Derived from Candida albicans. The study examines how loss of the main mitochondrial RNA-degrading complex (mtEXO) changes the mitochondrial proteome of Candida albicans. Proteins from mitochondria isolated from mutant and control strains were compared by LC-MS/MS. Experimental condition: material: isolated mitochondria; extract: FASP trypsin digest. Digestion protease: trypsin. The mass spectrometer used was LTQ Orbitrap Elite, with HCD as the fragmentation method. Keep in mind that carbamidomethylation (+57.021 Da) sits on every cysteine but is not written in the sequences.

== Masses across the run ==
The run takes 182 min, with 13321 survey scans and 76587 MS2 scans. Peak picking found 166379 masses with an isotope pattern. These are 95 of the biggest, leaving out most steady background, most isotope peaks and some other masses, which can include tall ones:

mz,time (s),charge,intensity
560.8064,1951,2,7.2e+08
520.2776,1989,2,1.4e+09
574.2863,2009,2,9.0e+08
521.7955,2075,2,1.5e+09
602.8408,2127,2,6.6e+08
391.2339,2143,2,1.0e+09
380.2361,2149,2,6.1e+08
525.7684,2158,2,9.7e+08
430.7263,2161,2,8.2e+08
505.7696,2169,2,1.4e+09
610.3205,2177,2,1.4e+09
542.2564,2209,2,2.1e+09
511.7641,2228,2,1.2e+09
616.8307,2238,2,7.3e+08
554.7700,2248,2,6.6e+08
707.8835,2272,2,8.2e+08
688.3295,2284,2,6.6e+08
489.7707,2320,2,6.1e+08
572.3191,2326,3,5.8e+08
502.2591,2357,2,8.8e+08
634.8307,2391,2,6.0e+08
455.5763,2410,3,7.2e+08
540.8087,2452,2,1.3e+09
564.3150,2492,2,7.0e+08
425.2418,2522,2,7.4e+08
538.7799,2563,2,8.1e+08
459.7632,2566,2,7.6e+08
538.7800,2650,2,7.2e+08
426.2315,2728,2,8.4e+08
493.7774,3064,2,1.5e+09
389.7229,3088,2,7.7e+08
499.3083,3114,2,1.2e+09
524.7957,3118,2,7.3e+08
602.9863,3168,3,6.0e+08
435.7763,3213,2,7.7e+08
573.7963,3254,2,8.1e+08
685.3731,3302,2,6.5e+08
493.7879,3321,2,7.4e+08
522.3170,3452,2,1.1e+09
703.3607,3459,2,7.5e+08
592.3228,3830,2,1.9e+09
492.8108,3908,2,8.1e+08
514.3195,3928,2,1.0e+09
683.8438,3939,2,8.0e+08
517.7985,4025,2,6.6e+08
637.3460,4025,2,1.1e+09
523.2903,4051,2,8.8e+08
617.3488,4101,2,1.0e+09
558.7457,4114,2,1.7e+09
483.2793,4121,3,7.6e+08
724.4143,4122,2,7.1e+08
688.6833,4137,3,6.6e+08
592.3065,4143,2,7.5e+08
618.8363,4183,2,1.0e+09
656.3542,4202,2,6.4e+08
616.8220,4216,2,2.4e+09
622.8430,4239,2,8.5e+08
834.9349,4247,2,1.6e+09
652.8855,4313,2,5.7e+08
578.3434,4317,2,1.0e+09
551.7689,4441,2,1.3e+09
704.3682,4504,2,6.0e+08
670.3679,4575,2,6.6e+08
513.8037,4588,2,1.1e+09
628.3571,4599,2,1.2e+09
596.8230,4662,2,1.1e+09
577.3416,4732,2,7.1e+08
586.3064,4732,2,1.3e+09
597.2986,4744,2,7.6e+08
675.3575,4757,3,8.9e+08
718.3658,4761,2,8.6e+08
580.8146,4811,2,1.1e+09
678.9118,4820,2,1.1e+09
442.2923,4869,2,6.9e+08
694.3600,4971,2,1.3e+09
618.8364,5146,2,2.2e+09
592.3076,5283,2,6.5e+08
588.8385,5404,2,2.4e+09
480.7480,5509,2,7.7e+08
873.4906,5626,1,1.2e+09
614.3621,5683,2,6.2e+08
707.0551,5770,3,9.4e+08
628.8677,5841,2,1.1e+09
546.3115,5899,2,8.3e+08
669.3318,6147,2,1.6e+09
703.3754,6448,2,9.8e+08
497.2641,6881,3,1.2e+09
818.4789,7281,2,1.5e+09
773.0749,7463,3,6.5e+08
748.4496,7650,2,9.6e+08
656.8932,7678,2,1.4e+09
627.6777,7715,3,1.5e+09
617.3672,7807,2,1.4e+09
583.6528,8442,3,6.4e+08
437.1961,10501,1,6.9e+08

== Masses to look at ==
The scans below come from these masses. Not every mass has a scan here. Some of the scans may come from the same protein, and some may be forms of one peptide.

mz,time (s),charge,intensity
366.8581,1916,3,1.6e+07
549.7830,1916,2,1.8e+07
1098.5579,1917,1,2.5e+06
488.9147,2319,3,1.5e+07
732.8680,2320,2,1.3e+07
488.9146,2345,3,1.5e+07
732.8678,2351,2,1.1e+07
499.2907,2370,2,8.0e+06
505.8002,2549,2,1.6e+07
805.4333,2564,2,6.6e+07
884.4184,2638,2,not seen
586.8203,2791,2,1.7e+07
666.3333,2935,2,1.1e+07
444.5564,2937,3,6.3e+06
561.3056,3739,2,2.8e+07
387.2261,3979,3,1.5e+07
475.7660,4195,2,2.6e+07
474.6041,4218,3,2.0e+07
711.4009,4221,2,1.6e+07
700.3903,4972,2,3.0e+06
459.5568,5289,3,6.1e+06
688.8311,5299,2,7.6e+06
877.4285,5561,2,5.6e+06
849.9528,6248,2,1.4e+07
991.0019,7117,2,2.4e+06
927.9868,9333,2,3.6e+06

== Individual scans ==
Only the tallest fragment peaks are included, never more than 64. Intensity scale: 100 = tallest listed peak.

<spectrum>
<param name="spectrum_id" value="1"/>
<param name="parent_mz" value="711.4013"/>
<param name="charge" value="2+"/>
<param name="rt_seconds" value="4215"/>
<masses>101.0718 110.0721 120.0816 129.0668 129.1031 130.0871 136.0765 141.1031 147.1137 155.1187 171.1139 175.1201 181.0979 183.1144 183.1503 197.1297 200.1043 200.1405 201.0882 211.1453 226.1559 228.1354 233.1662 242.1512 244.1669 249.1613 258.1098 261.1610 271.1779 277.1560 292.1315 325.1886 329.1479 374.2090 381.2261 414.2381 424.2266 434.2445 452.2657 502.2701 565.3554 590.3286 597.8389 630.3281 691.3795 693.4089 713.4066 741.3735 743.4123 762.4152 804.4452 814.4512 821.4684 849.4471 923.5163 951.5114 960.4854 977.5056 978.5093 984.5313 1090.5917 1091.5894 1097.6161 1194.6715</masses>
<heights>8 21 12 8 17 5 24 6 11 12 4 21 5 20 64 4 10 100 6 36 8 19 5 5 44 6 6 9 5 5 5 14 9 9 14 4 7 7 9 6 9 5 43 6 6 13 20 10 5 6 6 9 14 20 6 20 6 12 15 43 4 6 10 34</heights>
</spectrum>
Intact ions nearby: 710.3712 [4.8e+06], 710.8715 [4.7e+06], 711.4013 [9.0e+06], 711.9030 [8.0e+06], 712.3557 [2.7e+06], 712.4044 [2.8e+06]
Identified fragments: Q immonium 101.0718; H immonium 110.0721; y1-H2O 129.1031; y1-NH3 130.0871; Y immonium 136.0765; y1 147.1137; int(LP-CO) 183.1503; a2 200.1405; int(LP) 211.1453; y2-H2O 226.1559; b2 228.1354; int(QL) 242.1512; y2 244.1669; int(IY-CO) 249.1613; int(IY) 277.1560; int(YQ) 292.1315; b3 325.1886; int(PIY) 374.2090; y3 381.2261; y4 452.2657; int(PIYQ) 502.2701; y10 2+ 597.8389; int(PIYQQ) 630.3281; y6 693.4089; int(PIYQQL) 743.4123; y7-NH3 804.4452; y7 821.4684; y8 984.5313; y9 1097.6161; y10 1194.6715
Peptide call: NLPIYQQLAHPK (0.99)
From: Thioesterase domain-containing protein (CAALFM_C504770WA, Q5AK57)
Probably mixed in: AGAELQSATSAAVSR [z=2] - b2 129.0668; y1 175.1201; b3 200.1043; b4 329.1479; y6 590.3286; y7 691.3795; y8 762.4152; y9 849.4471; y10 977.5056; y11 1090.5917

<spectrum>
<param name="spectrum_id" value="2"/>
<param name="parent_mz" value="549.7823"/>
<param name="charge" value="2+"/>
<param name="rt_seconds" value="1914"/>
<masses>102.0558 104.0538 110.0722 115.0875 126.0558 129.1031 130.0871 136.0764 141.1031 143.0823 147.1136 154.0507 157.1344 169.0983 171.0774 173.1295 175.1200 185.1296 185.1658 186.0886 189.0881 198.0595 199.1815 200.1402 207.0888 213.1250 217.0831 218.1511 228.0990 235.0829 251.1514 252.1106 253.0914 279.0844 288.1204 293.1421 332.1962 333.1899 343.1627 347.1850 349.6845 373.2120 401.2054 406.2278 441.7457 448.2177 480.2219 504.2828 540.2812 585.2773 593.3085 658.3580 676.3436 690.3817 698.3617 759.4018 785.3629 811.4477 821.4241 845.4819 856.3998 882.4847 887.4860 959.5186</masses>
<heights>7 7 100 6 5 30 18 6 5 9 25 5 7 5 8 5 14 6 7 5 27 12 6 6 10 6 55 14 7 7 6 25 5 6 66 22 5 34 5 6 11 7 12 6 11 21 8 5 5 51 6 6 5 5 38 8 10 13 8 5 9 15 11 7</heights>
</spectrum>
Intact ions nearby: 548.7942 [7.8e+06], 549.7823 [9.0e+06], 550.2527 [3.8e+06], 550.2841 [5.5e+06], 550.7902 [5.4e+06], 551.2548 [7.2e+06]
Identified fragments: E immonium 102.0558; H immonium 110.0722; int(AL-CO) 157.1344; y1 175.1200; int(AL) 185.1296; a2 189.0881; b2 217.0831; int(LH) 251.1514; b3 288.1204; y5 2+ 293.1421; y3 333.1899; y6 2+ 349.6845; a4 373.2120; b4 401.2054; y7 2+ 406.2278; y8 2+ 441.7457; y4 448.2177; y5 585.2773; y6 698.3617; y7 811.4477; y8 882.4847
Peptide call: SEALLHDTGR (0.99)
From: Thioesterase domain-containing protein (CAALFM_C504770WA, Q5AK57)
Probably mixed in: HNIDITANAK [z=2] - y1 147.1136; y2 218.1511; b2 252.1106; y3 332.1962; b4 480.2219; y5 504.2828; b5 593.3085; y8 845.4819; y9 959.5186

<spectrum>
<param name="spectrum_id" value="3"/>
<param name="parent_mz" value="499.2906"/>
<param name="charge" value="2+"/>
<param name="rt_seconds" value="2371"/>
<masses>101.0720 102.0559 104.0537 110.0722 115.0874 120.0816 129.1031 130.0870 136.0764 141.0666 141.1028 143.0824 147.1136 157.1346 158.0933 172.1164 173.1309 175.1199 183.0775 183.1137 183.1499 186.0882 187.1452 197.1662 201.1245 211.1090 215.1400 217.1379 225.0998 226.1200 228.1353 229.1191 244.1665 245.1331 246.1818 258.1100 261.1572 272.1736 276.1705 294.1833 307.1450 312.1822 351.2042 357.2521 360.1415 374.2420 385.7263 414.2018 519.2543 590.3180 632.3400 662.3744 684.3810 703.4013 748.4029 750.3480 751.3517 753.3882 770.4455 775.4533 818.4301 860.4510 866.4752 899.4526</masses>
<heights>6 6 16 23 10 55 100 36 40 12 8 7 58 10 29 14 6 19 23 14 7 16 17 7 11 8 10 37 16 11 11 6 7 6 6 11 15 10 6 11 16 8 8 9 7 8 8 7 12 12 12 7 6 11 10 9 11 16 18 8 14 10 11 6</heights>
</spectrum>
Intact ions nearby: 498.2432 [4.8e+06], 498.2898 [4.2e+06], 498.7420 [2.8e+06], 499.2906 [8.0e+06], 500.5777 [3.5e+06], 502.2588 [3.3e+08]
Identified fragments: y1-H2O 129.1031; y1-NH3 130.0870; y1 147.1136; b2-NH3 211.1090; b2 228.1353; y3 357.2521; y7 2+ 385.7263; y7 770.4455; y8-H2O 866.4752
Peptide call: LNPTTNPIK (0.30)
From: Membrane-bound O-acyltransferase GUP1 (GUP1, Q5AKZ2), if the peptide is right

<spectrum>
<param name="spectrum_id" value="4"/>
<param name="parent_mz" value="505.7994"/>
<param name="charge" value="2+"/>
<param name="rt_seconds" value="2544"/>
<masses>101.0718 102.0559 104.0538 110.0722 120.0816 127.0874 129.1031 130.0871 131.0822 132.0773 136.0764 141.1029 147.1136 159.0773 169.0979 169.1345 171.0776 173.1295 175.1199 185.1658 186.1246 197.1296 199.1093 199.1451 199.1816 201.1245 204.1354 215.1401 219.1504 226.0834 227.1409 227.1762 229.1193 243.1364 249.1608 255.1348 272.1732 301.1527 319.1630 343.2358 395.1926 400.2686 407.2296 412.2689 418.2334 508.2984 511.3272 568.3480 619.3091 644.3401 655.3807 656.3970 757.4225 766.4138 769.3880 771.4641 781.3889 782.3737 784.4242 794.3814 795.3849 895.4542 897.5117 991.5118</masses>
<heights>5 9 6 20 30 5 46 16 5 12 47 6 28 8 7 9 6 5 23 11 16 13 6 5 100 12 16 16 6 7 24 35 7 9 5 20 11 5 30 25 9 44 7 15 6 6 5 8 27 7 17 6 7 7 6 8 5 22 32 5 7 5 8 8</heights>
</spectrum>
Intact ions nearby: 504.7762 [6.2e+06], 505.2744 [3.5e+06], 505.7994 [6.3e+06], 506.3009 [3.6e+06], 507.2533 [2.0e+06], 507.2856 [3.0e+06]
Identified fragments: E immonium 102.0559; y1-H2O 129.1031; y1-NH3 130.0871; y1 147.1136; a2 199.1816; b2 227.1762; y3 343.2358; y5 511.3272; y6 568.3480; y7 655.3807; y8-H2O 766.4138; y8 784.4242; y9 897.5117
Peptide call: LLESGPAPVK (0.99)
From: Uncharacterized protein (CAALFM_CR05750WA, Q59PS7)

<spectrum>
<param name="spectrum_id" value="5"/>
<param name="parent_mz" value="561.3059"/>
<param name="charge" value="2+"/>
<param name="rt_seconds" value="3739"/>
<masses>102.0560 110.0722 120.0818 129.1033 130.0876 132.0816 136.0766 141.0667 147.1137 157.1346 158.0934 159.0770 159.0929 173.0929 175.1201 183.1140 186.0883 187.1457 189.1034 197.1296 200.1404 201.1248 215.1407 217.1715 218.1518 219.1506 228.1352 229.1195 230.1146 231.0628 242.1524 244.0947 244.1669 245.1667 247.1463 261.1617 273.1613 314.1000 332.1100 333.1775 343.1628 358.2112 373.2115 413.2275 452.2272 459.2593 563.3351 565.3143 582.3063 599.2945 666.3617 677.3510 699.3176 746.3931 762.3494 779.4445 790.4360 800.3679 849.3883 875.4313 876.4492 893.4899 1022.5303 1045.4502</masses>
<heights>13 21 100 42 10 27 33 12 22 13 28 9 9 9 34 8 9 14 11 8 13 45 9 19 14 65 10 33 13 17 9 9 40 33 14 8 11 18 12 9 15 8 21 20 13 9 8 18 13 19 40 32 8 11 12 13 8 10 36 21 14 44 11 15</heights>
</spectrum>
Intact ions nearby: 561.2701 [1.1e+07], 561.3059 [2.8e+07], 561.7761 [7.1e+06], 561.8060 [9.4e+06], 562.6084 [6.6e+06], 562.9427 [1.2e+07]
Identified fragments: E immonium 102.0560; Y immonium 136.0766; y1-NH3 158.0934; y1 175.1201; a2 201.1248; b2 229.1195; b3 343.1628; y3 452.2272; y4 565.3143; y5 666.3617; y6 779.4445; y7 893.4899; y8 1022.5303
Peptide call: VENLTINYR (0.99)
From: Thioesterase domain-containing protein (CAALFM_C504770WA, Q5AK57)
Probably mixed in: DDTISASVDAK [z=2] - y1 147.1137; y2 218.1518; b2 231.0628; b3 332.1100; y3 333.1775; y7 677.3510; y8 790.4360

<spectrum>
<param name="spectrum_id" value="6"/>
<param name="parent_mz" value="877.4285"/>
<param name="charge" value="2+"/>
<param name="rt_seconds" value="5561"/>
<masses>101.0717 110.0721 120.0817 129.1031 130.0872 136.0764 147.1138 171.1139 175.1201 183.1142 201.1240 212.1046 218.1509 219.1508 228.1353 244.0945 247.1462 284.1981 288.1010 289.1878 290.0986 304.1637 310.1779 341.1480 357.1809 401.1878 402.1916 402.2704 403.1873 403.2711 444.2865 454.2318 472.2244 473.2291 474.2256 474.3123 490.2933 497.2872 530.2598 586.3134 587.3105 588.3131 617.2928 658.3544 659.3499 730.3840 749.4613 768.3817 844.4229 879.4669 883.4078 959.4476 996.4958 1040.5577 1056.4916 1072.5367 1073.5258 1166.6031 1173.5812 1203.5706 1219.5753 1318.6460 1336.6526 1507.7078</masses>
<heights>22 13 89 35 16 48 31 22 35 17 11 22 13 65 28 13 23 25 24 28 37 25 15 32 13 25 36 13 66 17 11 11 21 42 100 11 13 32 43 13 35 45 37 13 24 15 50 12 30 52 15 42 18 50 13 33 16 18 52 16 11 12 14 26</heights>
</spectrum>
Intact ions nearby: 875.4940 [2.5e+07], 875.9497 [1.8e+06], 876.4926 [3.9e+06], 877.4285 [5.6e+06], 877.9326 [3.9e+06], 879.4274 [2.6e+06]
Identified fragments: F immonium 120.0817; Y immonium 136.0764; y1 175.1201; a2 219.1508; b2 247.1462; b3 304.1637; b4-NH3 401.1878; y4 530.2598; y5 617.2928; y6 730.3840; y7 844.4229; y8 959.4476; y9 1072.5367; y10 1173.5812; y11-H2O 1318.6460; y11 1336.6526; y13 1507.7078
Peptide call: FVGNYTLDNLSPEER (0.99)
From: Oxidoreductase-like domain-containing protein (CAALFM_C401930CA, Q5AMP6)
Probably mixed in: LNEETGIIDYDTLEK [z=2] - y1 147.1138; b2 228.1353; b3 357.1809; y4 490.2933; y6 768.3817; y7 883.4078; y8 996.4958; y10 1166.6031

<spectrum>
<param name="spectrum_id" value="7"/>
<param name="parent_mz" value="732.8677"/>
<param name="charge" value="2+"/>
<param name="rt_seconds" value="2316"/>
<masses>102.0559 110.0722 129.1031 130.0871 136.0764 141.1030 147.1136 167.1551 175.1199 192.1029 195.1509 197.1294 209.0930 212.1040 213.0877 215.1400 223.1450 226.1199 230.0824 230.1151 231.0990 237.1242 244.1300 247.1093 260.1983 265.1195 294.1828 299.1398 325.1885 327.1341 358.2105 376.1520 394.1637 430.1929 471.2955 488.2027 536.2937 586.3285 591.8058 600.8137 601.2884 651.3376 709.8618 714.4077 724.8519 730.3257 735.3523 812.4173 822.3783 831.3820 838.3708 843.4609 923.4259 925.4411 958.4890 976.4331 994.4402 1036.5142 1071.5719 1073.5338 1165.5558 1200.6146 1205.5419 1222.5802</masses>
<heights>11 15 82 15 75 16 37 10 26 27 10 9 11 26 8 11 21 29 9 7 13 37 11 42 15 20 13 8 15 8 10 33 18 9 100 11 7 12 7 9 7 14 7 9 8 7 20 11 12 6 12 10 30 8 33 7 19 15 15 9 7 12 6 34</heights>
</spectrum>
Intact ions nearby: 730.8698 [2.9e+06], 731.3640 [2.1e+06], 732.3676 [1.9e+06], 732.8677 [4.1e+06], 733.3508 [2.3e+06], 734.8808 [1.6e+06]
Identified fragments: E immonium 102.0559; y1-H2O 129.1031; y1-NH3 130.0871; Y immonium 136.0764; y1 147.1136; int(PN) 212.1040; int(DP) 213.0877; int(TE) 231.0990; a2 237.1242; b2-H2O 247.1093; y2 260.1983; b2 265.1195; int(PNI) 325.1885; int(DPN) 327.1341; b3-H2O 376.1520; b3 394.1637; y4 471.2955; int(DEKD) 488.2027; y9 2+ 536.2937; y5 586.3285; y10-H2O 2+ 591.8058; y10 2+ 600.8137; y11 2+ 651.3376; y7 843.4609; y8 958.4890; b8-H2O 976.4331; b8 994.4402; y9 1071.5719; y10 1200.6146; b10 1205.5419
Peptide call: YTEIDEKDPNIK (0.99)
From: Thioesterase domain-containing protein (CAALFM_C504770WA, Q5AK57)
Probably mixed in: DKGEITNEQFER [z=2] - y1 175.1199; b2 244.1300; b4 430.1929; y6 822.3783; y7 923.4259; y8 1036.5142; y9 1165.5558; y10 1222.5802

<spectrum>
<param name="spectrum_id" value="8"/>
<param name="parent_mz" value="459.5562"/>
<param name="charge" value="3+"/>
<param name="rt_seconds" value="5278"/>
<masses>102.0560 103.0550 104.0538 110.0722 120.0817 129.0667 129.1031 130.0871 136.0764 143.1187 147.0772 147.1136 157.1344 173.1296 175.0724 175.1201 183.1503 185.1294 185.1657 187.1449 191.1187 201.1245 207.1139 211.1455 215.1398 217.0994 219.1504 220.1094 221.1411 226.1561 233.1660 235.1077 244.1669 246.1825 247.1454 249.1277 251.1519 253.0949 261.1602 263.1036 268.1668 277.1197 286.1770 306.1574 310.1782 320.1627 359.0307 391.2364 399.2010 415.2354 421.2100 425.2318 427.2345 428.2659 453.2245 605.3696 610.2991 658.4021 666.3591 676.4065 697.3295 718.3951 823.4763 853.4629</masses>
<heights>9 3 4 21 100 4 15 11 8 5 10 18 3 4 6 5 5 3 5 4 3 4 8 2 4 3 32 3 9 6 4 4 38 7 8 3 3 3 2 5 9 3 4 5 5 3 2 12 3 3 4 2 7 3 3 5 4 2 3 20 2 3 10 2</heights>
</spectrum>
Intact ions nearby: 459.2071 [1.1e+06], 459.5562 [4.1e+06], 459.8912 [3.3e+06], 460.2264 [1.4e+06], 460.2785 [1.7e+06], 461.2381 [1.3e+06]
Identified fragments: H immonium 110.0722; F immonium 120.0817; y1-H2O 129.1031; y1-NH3 130.0871; a2 147.0772; y1 147.1136; b2 175.0724; int(LP-CO) 183.1503; int(SF-CO) 207.1139; int(LP) 211.1455; int(SF-H2O) 217.0994; y2-H2O 226.1561; int(SF) 235.1077; y2 244.1669; int(HL) 251.1519; int(DH) 253.0949; int(FD) 263.1036; y7 2+ 427.2345; int(PFDHL) 610.2991; y7 853.4629
Peptide call: SSFDSPFDHLPK (0.90)
From: Thioesterase domain-containing protein (CAALFM_C504770WA, Q5AK57)

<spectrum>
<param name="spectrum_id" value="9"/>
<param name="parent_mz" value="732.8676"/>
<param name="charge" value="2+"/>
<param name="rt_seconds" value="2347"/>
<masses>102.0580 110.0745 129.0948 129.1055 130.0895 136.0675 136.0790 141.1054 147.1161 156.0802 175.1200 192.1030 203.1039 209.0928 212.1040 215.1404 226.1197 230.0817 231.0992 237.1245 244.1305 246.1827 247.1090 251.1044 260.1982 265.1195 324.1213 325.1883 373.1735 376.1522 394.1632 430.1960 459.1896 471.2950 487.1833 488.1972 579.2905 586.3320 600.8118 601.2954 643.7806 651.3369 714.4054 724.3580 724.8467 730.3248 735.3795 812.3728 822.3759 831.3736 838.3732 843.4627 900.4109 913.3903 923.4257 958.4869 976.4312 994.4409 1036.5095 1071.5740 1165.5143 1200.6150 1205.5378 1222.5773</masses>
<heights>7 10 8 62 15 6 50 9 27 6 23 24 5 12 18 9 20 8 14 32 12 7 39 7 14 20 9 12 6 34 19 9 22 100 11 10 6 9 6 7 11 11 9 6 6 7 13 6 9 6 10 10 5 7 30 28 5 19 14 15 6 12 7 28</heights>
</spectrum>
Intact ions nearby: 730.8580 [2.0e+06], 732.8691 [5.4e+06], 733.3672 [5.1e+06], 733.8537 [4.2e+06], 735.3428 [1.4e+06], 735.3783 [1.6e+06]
The same precursor as scan 7. Shared peaks include scan 7's y2, y4, y7, y8, y9, y10, y10 2+ and y11 2+.
Identified fragments: a2 237.1245; b2-H2O 247.1090; y2 260.1982; b2 265.1195; int(PNI) 325.1883; int(DEK) 373.1735; b3-H2O 376.1522; b3 394.1632; y4 471.2950; int(DEKD) 488.1972; y10 2+ 600.8118; y11 2+ 651.3369; p-NH3 2+ 724.3580; y7 843.4627; y8 958.4869; b8-H2O 976.4312; b8 994.4409; y9 1071.5740; y10 1200.6150; b10 1205.5378
Peptide call: YTEIDEKDPNIK (0.99)
From: Thioesterase domain-containing protein (CAALFM_C504770WA, Q5AK57)
Probably mixed in: DKGEITNEQFER [z=2] - y1 175.1200; b2 244.1305; b4 430.1960; y4 579.2905; y6 822.3759; y7 923.4257; y8 1036.5095; y10 1222.5773

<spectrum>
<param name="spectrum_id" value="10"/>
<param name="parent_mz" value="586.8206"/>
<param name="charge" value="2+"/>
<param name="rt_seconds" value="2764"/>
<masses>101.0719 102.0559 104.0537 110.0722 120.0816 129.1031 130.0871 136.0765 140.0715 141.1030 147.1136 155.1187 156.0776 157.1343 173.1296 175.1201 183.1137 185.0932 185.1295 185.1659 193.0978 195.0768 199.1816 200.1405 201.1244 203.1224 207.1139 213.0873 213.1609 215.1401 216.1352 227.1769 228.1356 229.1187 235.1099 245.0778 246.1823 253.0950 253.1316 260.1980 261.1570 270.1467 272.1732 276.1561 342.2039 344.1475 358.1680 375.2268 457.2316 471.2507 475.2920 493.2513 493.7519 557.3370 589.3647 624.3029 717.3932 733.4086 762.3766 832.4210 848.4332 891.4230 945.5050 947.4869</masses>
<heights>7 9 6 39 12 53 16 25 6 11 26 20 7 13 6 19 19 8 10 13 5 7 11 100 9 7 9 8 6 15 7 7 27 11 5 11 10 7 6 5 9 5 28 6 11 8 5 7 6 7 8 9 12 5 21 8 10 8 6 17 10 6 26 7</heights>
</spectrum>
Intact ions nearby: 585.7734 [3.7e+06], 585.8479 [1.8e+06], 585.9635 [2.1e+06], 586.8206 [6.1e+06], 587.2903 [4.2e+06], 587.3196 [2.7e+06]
Identified fragments: Q immonium 101.0719; y1-H2O 129.1031; y1-NH3 130.0871; y1 147.1136; a2 200.1405; b2 228.1356; y2 246.1823; int(ILD) 342.2039; y4 475.2920; y6 717.3932; y7 832.4210; y8 945.5050
Peptide call: NILDNQTQVK (0.99)
From: Thioesterase domain-containing protein (CAALFM_C504770WA, Q5AK57)

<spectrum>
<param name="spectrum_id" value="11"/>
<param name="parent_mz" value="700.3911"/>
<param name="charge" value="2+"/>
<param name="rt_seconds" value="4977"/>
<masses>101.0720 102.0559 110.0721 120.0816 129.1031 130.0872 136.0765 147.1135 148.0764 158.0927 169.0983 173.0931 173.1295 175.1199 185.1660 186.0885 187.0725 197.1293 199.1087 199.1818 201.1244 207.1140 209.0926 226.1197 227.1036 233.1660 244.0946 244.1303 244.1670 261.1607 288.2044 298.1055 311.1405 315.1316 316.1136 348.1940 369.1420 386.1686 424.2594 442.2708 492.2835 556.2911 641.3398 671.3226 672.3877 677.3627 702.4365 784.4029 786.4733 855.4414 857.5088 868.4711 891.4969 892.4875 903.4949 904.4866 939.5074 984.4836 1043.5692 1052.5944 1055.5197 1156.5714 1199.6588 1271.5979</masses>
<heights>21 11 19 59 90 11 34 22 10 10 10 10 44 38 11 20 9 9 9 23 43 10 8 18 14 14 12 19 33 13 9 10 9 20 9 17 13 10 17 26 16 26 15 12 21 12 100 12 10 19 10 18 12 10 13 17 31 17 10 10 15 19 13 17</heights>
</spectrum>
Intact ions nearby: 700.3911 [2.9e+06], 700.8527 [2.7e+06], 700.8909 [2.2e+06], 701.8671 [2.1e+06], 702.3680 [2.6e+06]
Identified fragments: E immonium 102.0559; H immonium 110.0721; F immonium 120.0816; y1-NH3 158.0927; a2 173.1295; y1 175.1199; b2 201.1244; y2 288.2044; b3 348.1940; y5 641.3398; y7 868.4711; y8 939.5074; y9 1052.5944; y10 1199.6588
Peptide call: TVFIANISHELR (0.99)
From: Histidine protein kinase SLN1 (SLN1, Q5A872)

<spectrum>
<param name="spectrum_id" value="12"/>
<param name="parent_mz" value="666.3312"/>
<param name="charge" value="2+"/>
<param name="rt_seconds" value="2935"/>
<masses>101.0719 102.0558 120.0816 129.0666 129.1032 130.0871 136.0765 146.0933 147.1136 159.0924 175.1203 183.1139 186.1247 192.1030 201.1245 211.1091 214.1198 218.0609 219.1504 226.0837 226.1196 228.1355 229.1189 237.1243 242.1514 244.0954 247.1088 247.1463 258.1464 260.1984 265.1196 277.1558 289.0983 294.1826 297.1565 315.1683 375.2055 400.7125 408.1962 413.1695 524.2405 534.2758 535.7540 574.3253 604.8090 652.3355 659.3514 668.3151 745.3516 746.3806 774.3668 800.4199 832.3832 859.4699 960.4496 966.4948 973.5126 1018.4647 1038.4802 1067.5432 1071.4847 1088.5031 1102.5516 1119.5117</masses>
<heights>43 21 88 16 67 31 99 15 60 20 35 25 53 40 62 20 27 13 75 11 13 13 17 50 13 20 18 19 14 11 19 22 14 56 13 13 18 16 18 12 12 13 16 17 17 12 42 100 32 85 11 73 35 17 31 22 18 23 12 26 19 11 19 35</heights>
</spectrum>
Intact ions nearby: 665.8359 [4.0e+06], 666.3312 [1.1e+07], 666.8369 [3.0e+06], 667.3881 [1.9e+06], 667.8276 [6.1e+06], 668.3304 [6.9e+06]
Identified fragments: F immonium 120.0816; y1-H2O 129.1032; y1-NH3 130.0871; Y immonium 136.0765; y1 147.1136; a2 237.1243; b2-H2O 247.1088; b2 265.1196; y2-NH3 277.1558; y2 294.1826; y4 524.2405; y9 2+ 534.2758; y5 652.3355; y8 966.4948; b9 1038.4802; y9 1067.5432
Peptide call: YTTSNLKDDFK (0.99)
From: Thioesterase domain-containing protein (CAALFM_C504770WA, Q5AK57)
Probably mixed in: NVTWSPSQEER [z=2] - y1 175.1203; b2 214.1198; b3 315.1683; y6 745.3516; y7 832.3832; y8 1018.4647; y9 1119.5117

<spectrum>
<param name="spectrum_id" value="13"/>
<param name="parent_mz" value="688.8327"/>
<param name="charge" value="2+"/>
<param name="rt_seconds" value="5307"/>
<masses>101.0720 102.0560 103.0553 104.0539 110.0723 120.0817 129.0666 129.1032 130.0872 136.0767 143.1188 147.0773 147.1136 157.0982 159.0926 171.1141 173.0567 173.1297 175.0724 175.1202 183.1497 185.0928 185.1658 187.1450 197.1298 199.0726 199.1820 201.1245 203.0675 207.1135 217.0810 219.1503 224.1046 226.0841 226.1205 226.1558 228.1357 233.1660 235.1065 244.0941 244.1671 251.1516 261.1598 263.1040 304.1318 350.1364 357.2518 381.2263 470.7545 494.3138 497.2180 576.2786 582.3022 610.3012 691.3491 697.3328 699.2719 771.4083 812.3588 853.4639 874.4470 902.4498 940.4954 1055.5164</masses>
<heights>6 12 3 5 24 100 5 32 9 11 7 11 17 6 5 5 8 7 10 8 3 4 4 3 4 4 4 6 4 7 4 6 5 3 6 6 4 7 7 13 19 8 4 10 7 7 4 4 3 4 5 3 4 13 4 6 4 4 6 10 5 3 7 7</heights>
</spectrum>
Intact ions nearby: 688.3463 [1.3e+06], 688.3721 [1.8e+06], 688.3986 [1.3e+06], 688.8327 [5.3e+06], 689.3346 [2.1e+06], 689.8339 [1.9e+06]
Same neutral mass as scan 8, at another charge and at about the same time. Recurring here: scan 8's b2, y1, y2 and y7.
Identified fragments: H immonium 110.0723; F immonium 120.0817; y1-H2O 129.1032; y1-NH3 130.0872; a2 147.0773; y1 147.1136; int(SP-CO) 157.0982; b2 175.0724; int(SP) 185.0928; int(DS) 203.0675; y2-H2O 226.1558; y2 244.1671; int(HL) 251.1516; int(FD) 263.1040; b3-H2O 304.1318; int(SFD) 350.1364; y3 357.2518; y8 2+ 470.7545; y4 494.3138; int(PFDH) 497.2180; int(PFDHL) 610.3012; y7 853.4639; y8 940.4954; y9 1055.5164
Peptide call: SSFDSPFDHLPK (0.99)
From: Thioesterase domain-containing protein (CAALFM_C504770WA, Q5AK57)

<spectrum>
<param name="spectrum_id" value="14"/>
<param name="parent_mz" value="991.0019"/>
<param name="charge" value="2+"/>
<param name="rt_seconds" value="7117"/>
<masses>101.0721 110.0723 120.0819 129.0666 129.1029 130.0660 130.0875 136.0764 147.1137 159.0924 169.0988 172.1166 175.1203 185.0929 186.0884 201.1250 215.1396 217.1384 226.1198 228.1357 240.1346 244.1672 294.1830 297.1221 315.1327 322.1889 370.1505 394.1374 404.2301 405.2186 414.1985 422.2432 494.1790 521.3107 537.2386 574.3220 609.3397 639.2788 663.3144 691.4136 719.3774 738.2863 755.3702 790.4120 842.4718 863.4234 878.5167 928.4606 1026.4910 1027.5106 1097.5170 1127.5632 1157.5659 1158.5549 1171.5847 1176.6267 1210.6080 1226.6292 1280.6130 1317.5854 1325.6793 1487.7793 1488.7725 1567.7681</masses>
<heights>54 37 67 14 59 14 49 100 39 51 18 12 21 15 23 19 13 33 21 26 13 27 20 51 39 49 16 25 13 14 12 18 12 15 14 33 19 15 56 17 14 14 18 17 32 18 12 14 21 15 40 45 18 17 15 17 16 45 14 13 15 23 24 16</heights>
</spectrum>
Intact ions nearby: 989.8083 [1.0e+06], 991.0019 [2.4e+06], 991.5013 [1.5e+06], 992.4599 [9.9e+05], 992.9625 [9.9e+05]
Identified fragments: Q immonium 101.0721; F immonium 120.0819; y1-H2O 129.1029; y1-NH3 130.0875; y1 147.1137; y2 294.1830; b3-H2O 297.1221; b3 315.1327; y3-H2O 404.2301; y3-NH3 405.2186; b4 414.1985; y3 422.2432; y4 521.3107; b6-NH3 639.2788; y6 691.4136; b7 755.3702; y9 1127.5632; y10 1226.6292; y11 1325.6793
Peptide call: EGQVNQVVFCEGLVQFK (0.99)
From: Uncharacterized protein (CAALFM_CR05750WA, Q59PS7)

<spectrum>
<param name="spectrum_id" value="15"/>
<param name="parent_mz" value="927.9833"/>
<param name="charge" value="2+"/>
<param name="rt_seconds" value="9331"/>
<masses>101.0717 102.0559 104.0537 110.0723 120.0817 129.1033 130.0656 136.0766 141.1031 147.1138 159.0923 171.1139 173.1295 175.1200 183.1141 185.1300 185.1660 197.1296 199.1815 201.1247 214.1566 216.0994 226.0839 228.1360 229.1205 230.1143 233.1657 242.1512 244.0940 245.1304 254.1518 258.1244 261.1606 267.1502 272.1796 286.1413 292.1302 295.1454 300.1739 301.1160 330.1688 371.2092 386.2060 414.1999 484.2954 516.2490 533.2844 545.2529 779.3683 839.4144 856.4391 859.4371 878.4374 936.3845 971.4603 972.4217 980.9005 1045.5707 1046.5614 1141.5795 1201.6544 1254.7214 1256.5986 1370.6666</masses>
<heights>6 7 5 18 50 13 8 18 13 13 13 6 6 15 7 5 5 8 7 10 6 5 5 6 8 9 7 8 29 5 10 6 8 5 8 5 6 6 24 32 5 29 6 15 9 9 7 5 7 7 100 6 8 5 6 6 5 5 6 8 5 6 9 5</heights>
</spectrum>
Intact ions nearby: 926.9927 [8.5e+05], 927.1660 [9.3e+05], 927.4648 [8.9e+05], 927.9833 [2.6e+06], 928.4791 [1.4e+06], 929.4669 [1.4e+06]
Identified fragments: E immonium 102.0559; M immonium 104.0537; W immonium 159.0923; y1 175.1200; a2 272.1796; int(LDG) 286.1413; b2 300.1739; b3 371.2092; b4 484.2954; y4 533.2844; y7-NH3 839.4144; y7 856.4391; y8 971.4603; y10 1141.5795; y11 1256.5986
Peptide call: LWALLDGIDPPENMIR as its M+2 isotope (0.90)
From: Membrane-bound O-acyltransferase GUP1 (GUP1, Q5AKZ2)

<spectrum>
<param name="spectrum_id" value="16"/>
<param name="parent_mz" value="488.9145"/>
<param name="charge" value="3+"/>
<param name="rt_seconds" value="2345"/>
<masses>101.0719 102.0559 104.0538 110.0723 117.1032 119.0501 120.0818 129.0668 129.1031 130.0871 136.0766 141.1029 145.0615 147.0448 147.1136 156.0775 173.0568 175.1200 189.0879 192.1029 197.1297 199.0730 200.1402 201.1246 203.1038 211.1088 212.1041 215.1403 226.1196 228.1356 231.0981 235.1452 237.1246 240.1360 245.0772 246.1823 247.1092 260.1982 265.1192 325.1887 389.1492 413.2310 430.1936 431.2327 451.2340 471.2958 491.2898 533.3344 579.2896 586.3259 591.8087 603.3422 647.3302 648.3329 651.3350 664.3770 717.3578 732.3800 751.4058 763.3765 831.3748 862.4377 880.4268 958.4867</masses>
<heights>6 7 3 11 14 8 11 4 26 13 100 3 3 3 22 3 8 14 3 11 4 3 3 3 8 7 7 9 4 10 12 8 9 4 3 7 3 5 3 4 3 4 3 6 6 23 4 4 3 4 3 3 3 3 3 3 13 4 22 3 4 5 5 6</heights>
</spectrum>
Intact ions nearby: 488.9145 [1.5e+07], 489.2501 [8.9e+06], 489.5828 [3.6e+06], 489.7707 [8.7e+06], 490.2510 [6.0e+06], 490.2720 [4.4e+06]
The same neutral mass as scan 7, in a different charge state and at about the same time. Shared peaks include that scan's b2, y1, y2, y4, y5, y8 and y11 2+.
Identified fragments: E immonium 102.0559; y1-H2O 129.1031; y1-NH3 130.0871; Y immonium 136.0766; y1 147.1136; a2 237.1246; b2-H2O 247.1092; y2 260.1982; b2 265.1192; int(PNI) 325.1887; y7-H2O 2+ 413.2310; y4 471.2958; y5 586.3259; y10-H2O 2+ 591.8087; y11 2+ 651.3350; y8 958.4867
Peptide call: YTEIDEKDPNIK (0.99)
From: Thioesterase domain-containing protein (CAALFM_C504770WA, Q5AK57)

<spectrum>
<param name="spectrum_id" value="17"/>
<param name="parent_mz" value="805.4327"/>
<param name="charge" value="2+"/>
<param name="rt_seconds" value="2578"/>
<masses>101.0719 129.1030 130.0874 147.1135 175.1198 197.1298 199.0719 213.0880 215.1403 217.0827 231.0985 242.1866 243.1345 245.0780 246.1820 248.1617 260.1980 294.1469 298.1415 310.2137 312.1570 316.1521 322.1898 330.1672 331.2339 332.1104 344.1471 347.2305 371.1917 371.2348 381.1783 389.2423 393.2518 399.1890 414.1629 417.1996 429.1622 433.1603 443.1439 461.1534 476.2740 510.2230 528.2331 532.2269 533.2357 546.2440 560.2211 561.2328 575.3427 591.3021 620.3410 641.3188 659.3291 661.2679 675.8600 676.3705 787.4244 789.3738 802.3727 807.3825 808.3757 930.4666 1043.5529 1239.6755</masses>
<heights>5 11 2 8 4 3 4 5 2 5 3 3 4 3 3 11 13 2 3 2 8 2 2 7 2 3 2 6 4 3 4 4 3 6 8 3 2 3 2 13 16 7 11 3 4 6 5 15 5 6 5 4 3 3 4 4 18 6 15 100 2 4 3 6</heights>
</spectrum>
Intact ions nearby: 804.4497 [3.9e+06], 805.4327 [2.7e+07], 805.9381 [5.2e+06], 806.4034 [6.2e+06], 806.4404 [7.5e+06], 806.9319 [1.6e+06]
Identified fragments: Q immonium 101.0719; y1 175.1198; a2 215.1403; b2 243.1345; b3 371.1917; y11 2+ 620.3410; y12-NH3 2+ 675.8600; y7 802.3727; y8 930.4666; y9 1043.5529; y11 1239.6755
Peptide call: LEQPVLKPESANER (0.90)
From: Uncharacterized protein (CAALFM_CR05750WA, Q59PS7)

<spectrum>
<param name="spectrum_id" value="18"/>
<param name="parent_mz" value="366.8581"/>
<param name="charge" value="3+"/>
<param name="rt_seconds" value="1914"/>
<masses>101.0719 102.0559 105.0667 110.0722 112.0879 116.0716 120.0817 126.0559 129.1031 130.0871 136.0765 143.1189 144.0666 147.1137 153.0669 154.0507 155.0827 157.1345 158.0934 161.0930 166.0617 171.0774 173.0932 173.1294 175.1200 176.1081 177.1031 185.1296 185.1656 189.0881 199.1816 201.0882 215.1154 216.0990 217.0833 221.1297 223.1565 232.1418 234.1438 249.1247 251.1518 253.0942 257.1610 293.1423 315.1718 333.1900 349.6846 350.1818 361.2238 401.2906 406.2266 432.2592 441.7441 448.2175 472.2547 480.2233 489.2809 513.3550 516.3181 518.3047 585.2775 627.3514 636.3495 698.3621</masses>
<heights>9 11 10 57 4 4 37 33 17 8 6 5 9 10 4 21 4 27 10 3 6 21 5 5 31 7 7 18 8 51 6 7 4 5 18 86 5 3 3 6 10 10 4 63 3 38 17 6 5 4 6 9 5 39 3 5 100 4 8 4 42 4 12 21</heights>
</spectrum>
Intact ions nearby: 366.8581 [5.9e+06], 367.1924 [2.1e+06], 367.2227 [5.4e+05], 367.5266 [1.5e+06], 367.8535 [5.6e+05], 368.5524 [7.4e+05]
The same neutral mass as scan 2, in a different charge state and at about the same time. Shared peaks include that scan's y3, y4, y5, y5 2+, y6, y6 2+, y7 2+ and y8 2+.
Identified fragments: E immonium 102.0559; H immonium 110.0722; R-NH3 immonium 112.0879; int(AL-CO) 157.1345; y1-NH3 158.0934; int(EA-CO) 173.0932; y1 175.1200; int(AL) 185.1296; a2 189.0881; int(EA) 201.0882; y2-NH3 215.1154; y4-NH3 2+ 216.0990; b2 217.0833; int(LH-CO) 223.1565; y2 232.1418; int(LH) 251.1518; int(HD) 253.0942; y5 2+ 293.1423; y3 333.1900; y6 2+ 349.6846; y7 2+ 406.2266; y8 2+ 441.7441; y4 448.2175; y5 585.2775; y6 698.3621
Peptide call: SEALLHDTGR (0.99)
From: Thioesterase domain-containing protein (CAALFM_C504770WA, Q5AK57)

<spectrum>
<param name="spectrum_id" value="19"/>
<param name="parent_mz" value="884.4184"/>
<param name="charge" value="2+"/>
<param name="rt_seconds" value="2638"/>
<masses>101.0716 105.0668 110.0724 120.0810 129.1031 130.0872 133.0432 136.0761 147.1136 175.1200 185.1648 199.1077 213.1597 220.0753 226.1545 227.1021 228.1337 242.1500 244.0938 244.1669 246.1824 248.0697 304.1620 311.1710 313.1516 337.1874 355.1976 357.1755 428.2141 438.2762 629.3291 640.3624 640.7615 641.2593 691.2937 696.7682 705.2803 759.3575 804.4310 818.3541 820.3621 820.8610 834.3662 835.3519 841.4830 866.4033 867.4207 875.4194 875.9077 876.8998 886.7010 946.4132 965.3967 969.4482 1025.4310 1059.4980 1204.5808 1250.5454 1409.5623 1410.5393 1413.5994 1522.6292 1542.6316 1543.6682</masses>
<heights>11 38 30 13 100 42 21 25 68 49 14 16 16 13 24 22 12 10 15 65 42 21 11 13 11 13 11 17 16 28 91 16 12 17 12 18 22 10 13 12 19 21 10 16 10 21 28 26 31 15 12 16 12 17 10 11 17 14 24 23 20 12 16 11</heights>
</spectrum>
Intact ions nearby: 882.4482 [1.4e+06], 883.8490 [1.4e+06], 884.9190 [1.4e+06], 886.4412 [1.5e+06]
Identified fragments: y1-H2O 129.1031; y1-NH3 130.0872; Y immonium 136.0761; y1 147.1136; b2 226.1545; y2 246.1824; b3-H2O 337.1874; b3 355.1976; int(NEI) 357.1755; b11 2+ 640.7615; b11 2+ 13C 641.2593; b12-NH3 2+ 696.7682; b12 2+ 705.2803; y14 2+ 820.3621; y14 2+ 13C 820.8610; b7 834.3662; p-H2O 2+ 875.4194; p-NH3 2+ 875.9077; b8 965.3967; y11 1250.5454; b12 1409.5623; b13 1522.6292
Peptide call: KPEYDSNMSNNEIVK (0.99)
From: Histidine protein kinase SLN1 (SLN1, Q5A872)

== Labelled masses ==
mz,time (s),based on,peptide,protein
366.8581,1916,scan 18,SEALLHDTGR,Thioesterase domain-containing protein (Q5AK57)
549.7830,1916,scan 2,SEALLHDTGR,Thioesterase domain-containing protein (Q5AK57)
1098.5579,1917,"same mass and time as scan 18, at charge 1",SEALLHDTGR,Thioesterase domain-containing protein (Q5AK57)
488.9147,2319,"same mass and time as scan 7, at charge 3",YTEIDEKDPNIK,Thioesterase domain-containing protein (Q5AK57)
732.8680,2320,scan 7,YTEIDEKDPNIK,Thioesterase domain-containing protein (Q5AK57)
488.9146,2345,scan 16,YTEIDEKDPNIK,Thioesterase domain-containing protein (Q5AK57)
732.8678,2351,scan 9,YTEIDEKDPNIK,Thioesterase domain-containing protein (Q5AK57)
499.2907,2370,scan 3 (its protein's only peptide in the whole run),LNPTTNPIK (only a guess),"GUP1, if the peptide is right (rests on one peptide)"
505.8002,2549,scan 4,LLESGPAPVK,Uncharacterized protein (Q59PS7)
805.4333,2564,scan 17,LEQPVLKPESANER,Uncharacterized protein (Q59PS7)
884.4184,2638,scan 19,KPEYDSNMSNNEIVK,SLN1
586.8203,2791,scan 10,NILDNQTQVK,Thioesterase domain-containing protein (Q5AK57)
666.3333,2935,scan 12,YTTSNLKDDFK,Thioesterase domain-containing protein (Q5AK57)
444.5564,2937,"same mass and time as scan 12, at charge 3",YTTSNLKDDFK,Thioesterase domain-containing protein (Q5AK57)
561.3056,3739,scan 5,VENLTINYR,Thioesterase domain-containing protein (Q5AK57)
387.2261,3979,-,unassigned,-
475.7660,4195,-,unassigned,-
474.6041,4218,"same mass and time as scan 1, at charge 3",NLPIYQQLAHPK,Thioesterase domain-containing protein (Q5AK57)
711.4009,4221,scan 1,NLPIYQQLAHPK,Thioesterase domain-containing protein (Q5AK57)
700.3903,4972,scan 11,TVFIANISHELR,SLN1
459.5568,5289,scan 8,SSFDSPFDHLPK,Thioesterase domain-containing protein (Q5AK57)
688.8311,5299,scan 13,SSFDSPFDHLPK,Thioesterase domain-containing protein (Q5AK57)
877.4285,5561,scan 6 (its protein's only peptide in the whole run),FVGNYTLDNLSPEER,Oxidoreductase-like domain-containing protein (Q5AMP6) (rests on one peptide)
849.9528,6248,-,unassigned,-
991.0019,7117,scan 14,EGQVNQVVFCEGLVQFK,Uncharacterized protein (Q59PS7)
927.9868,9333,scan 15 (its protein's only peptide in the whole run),LWALLDGIDPPENMIR as its M+2 isotope,GUP1 (rests on one peptide)

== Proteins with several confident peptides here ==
- Scans 1, 2, 5, 7, 8, 9, 10, 12, 13, 16 and 18: 7 peptides of Thioesterase domain-containing protein (CAALFM_C504770WA, Q5AK57). These scans cover residues 23-34, 69-80, 92-103, 120-129, 204-223 and 266-275 of its 291 residues.
- Scans 4, 14 and 17: 3 peptides of Uncharacterized protein (CAALFM_CR05750WA, Q59PS7). These scans cover residues 234-243 and 290-320 of its 342 residues.
- Scans 11 and 19: 2 peptides of Histidine protein kinase SLN1 (SLN1, Q5A872). These scans cover residues 507-518 and 937-951 of its 1373 residues.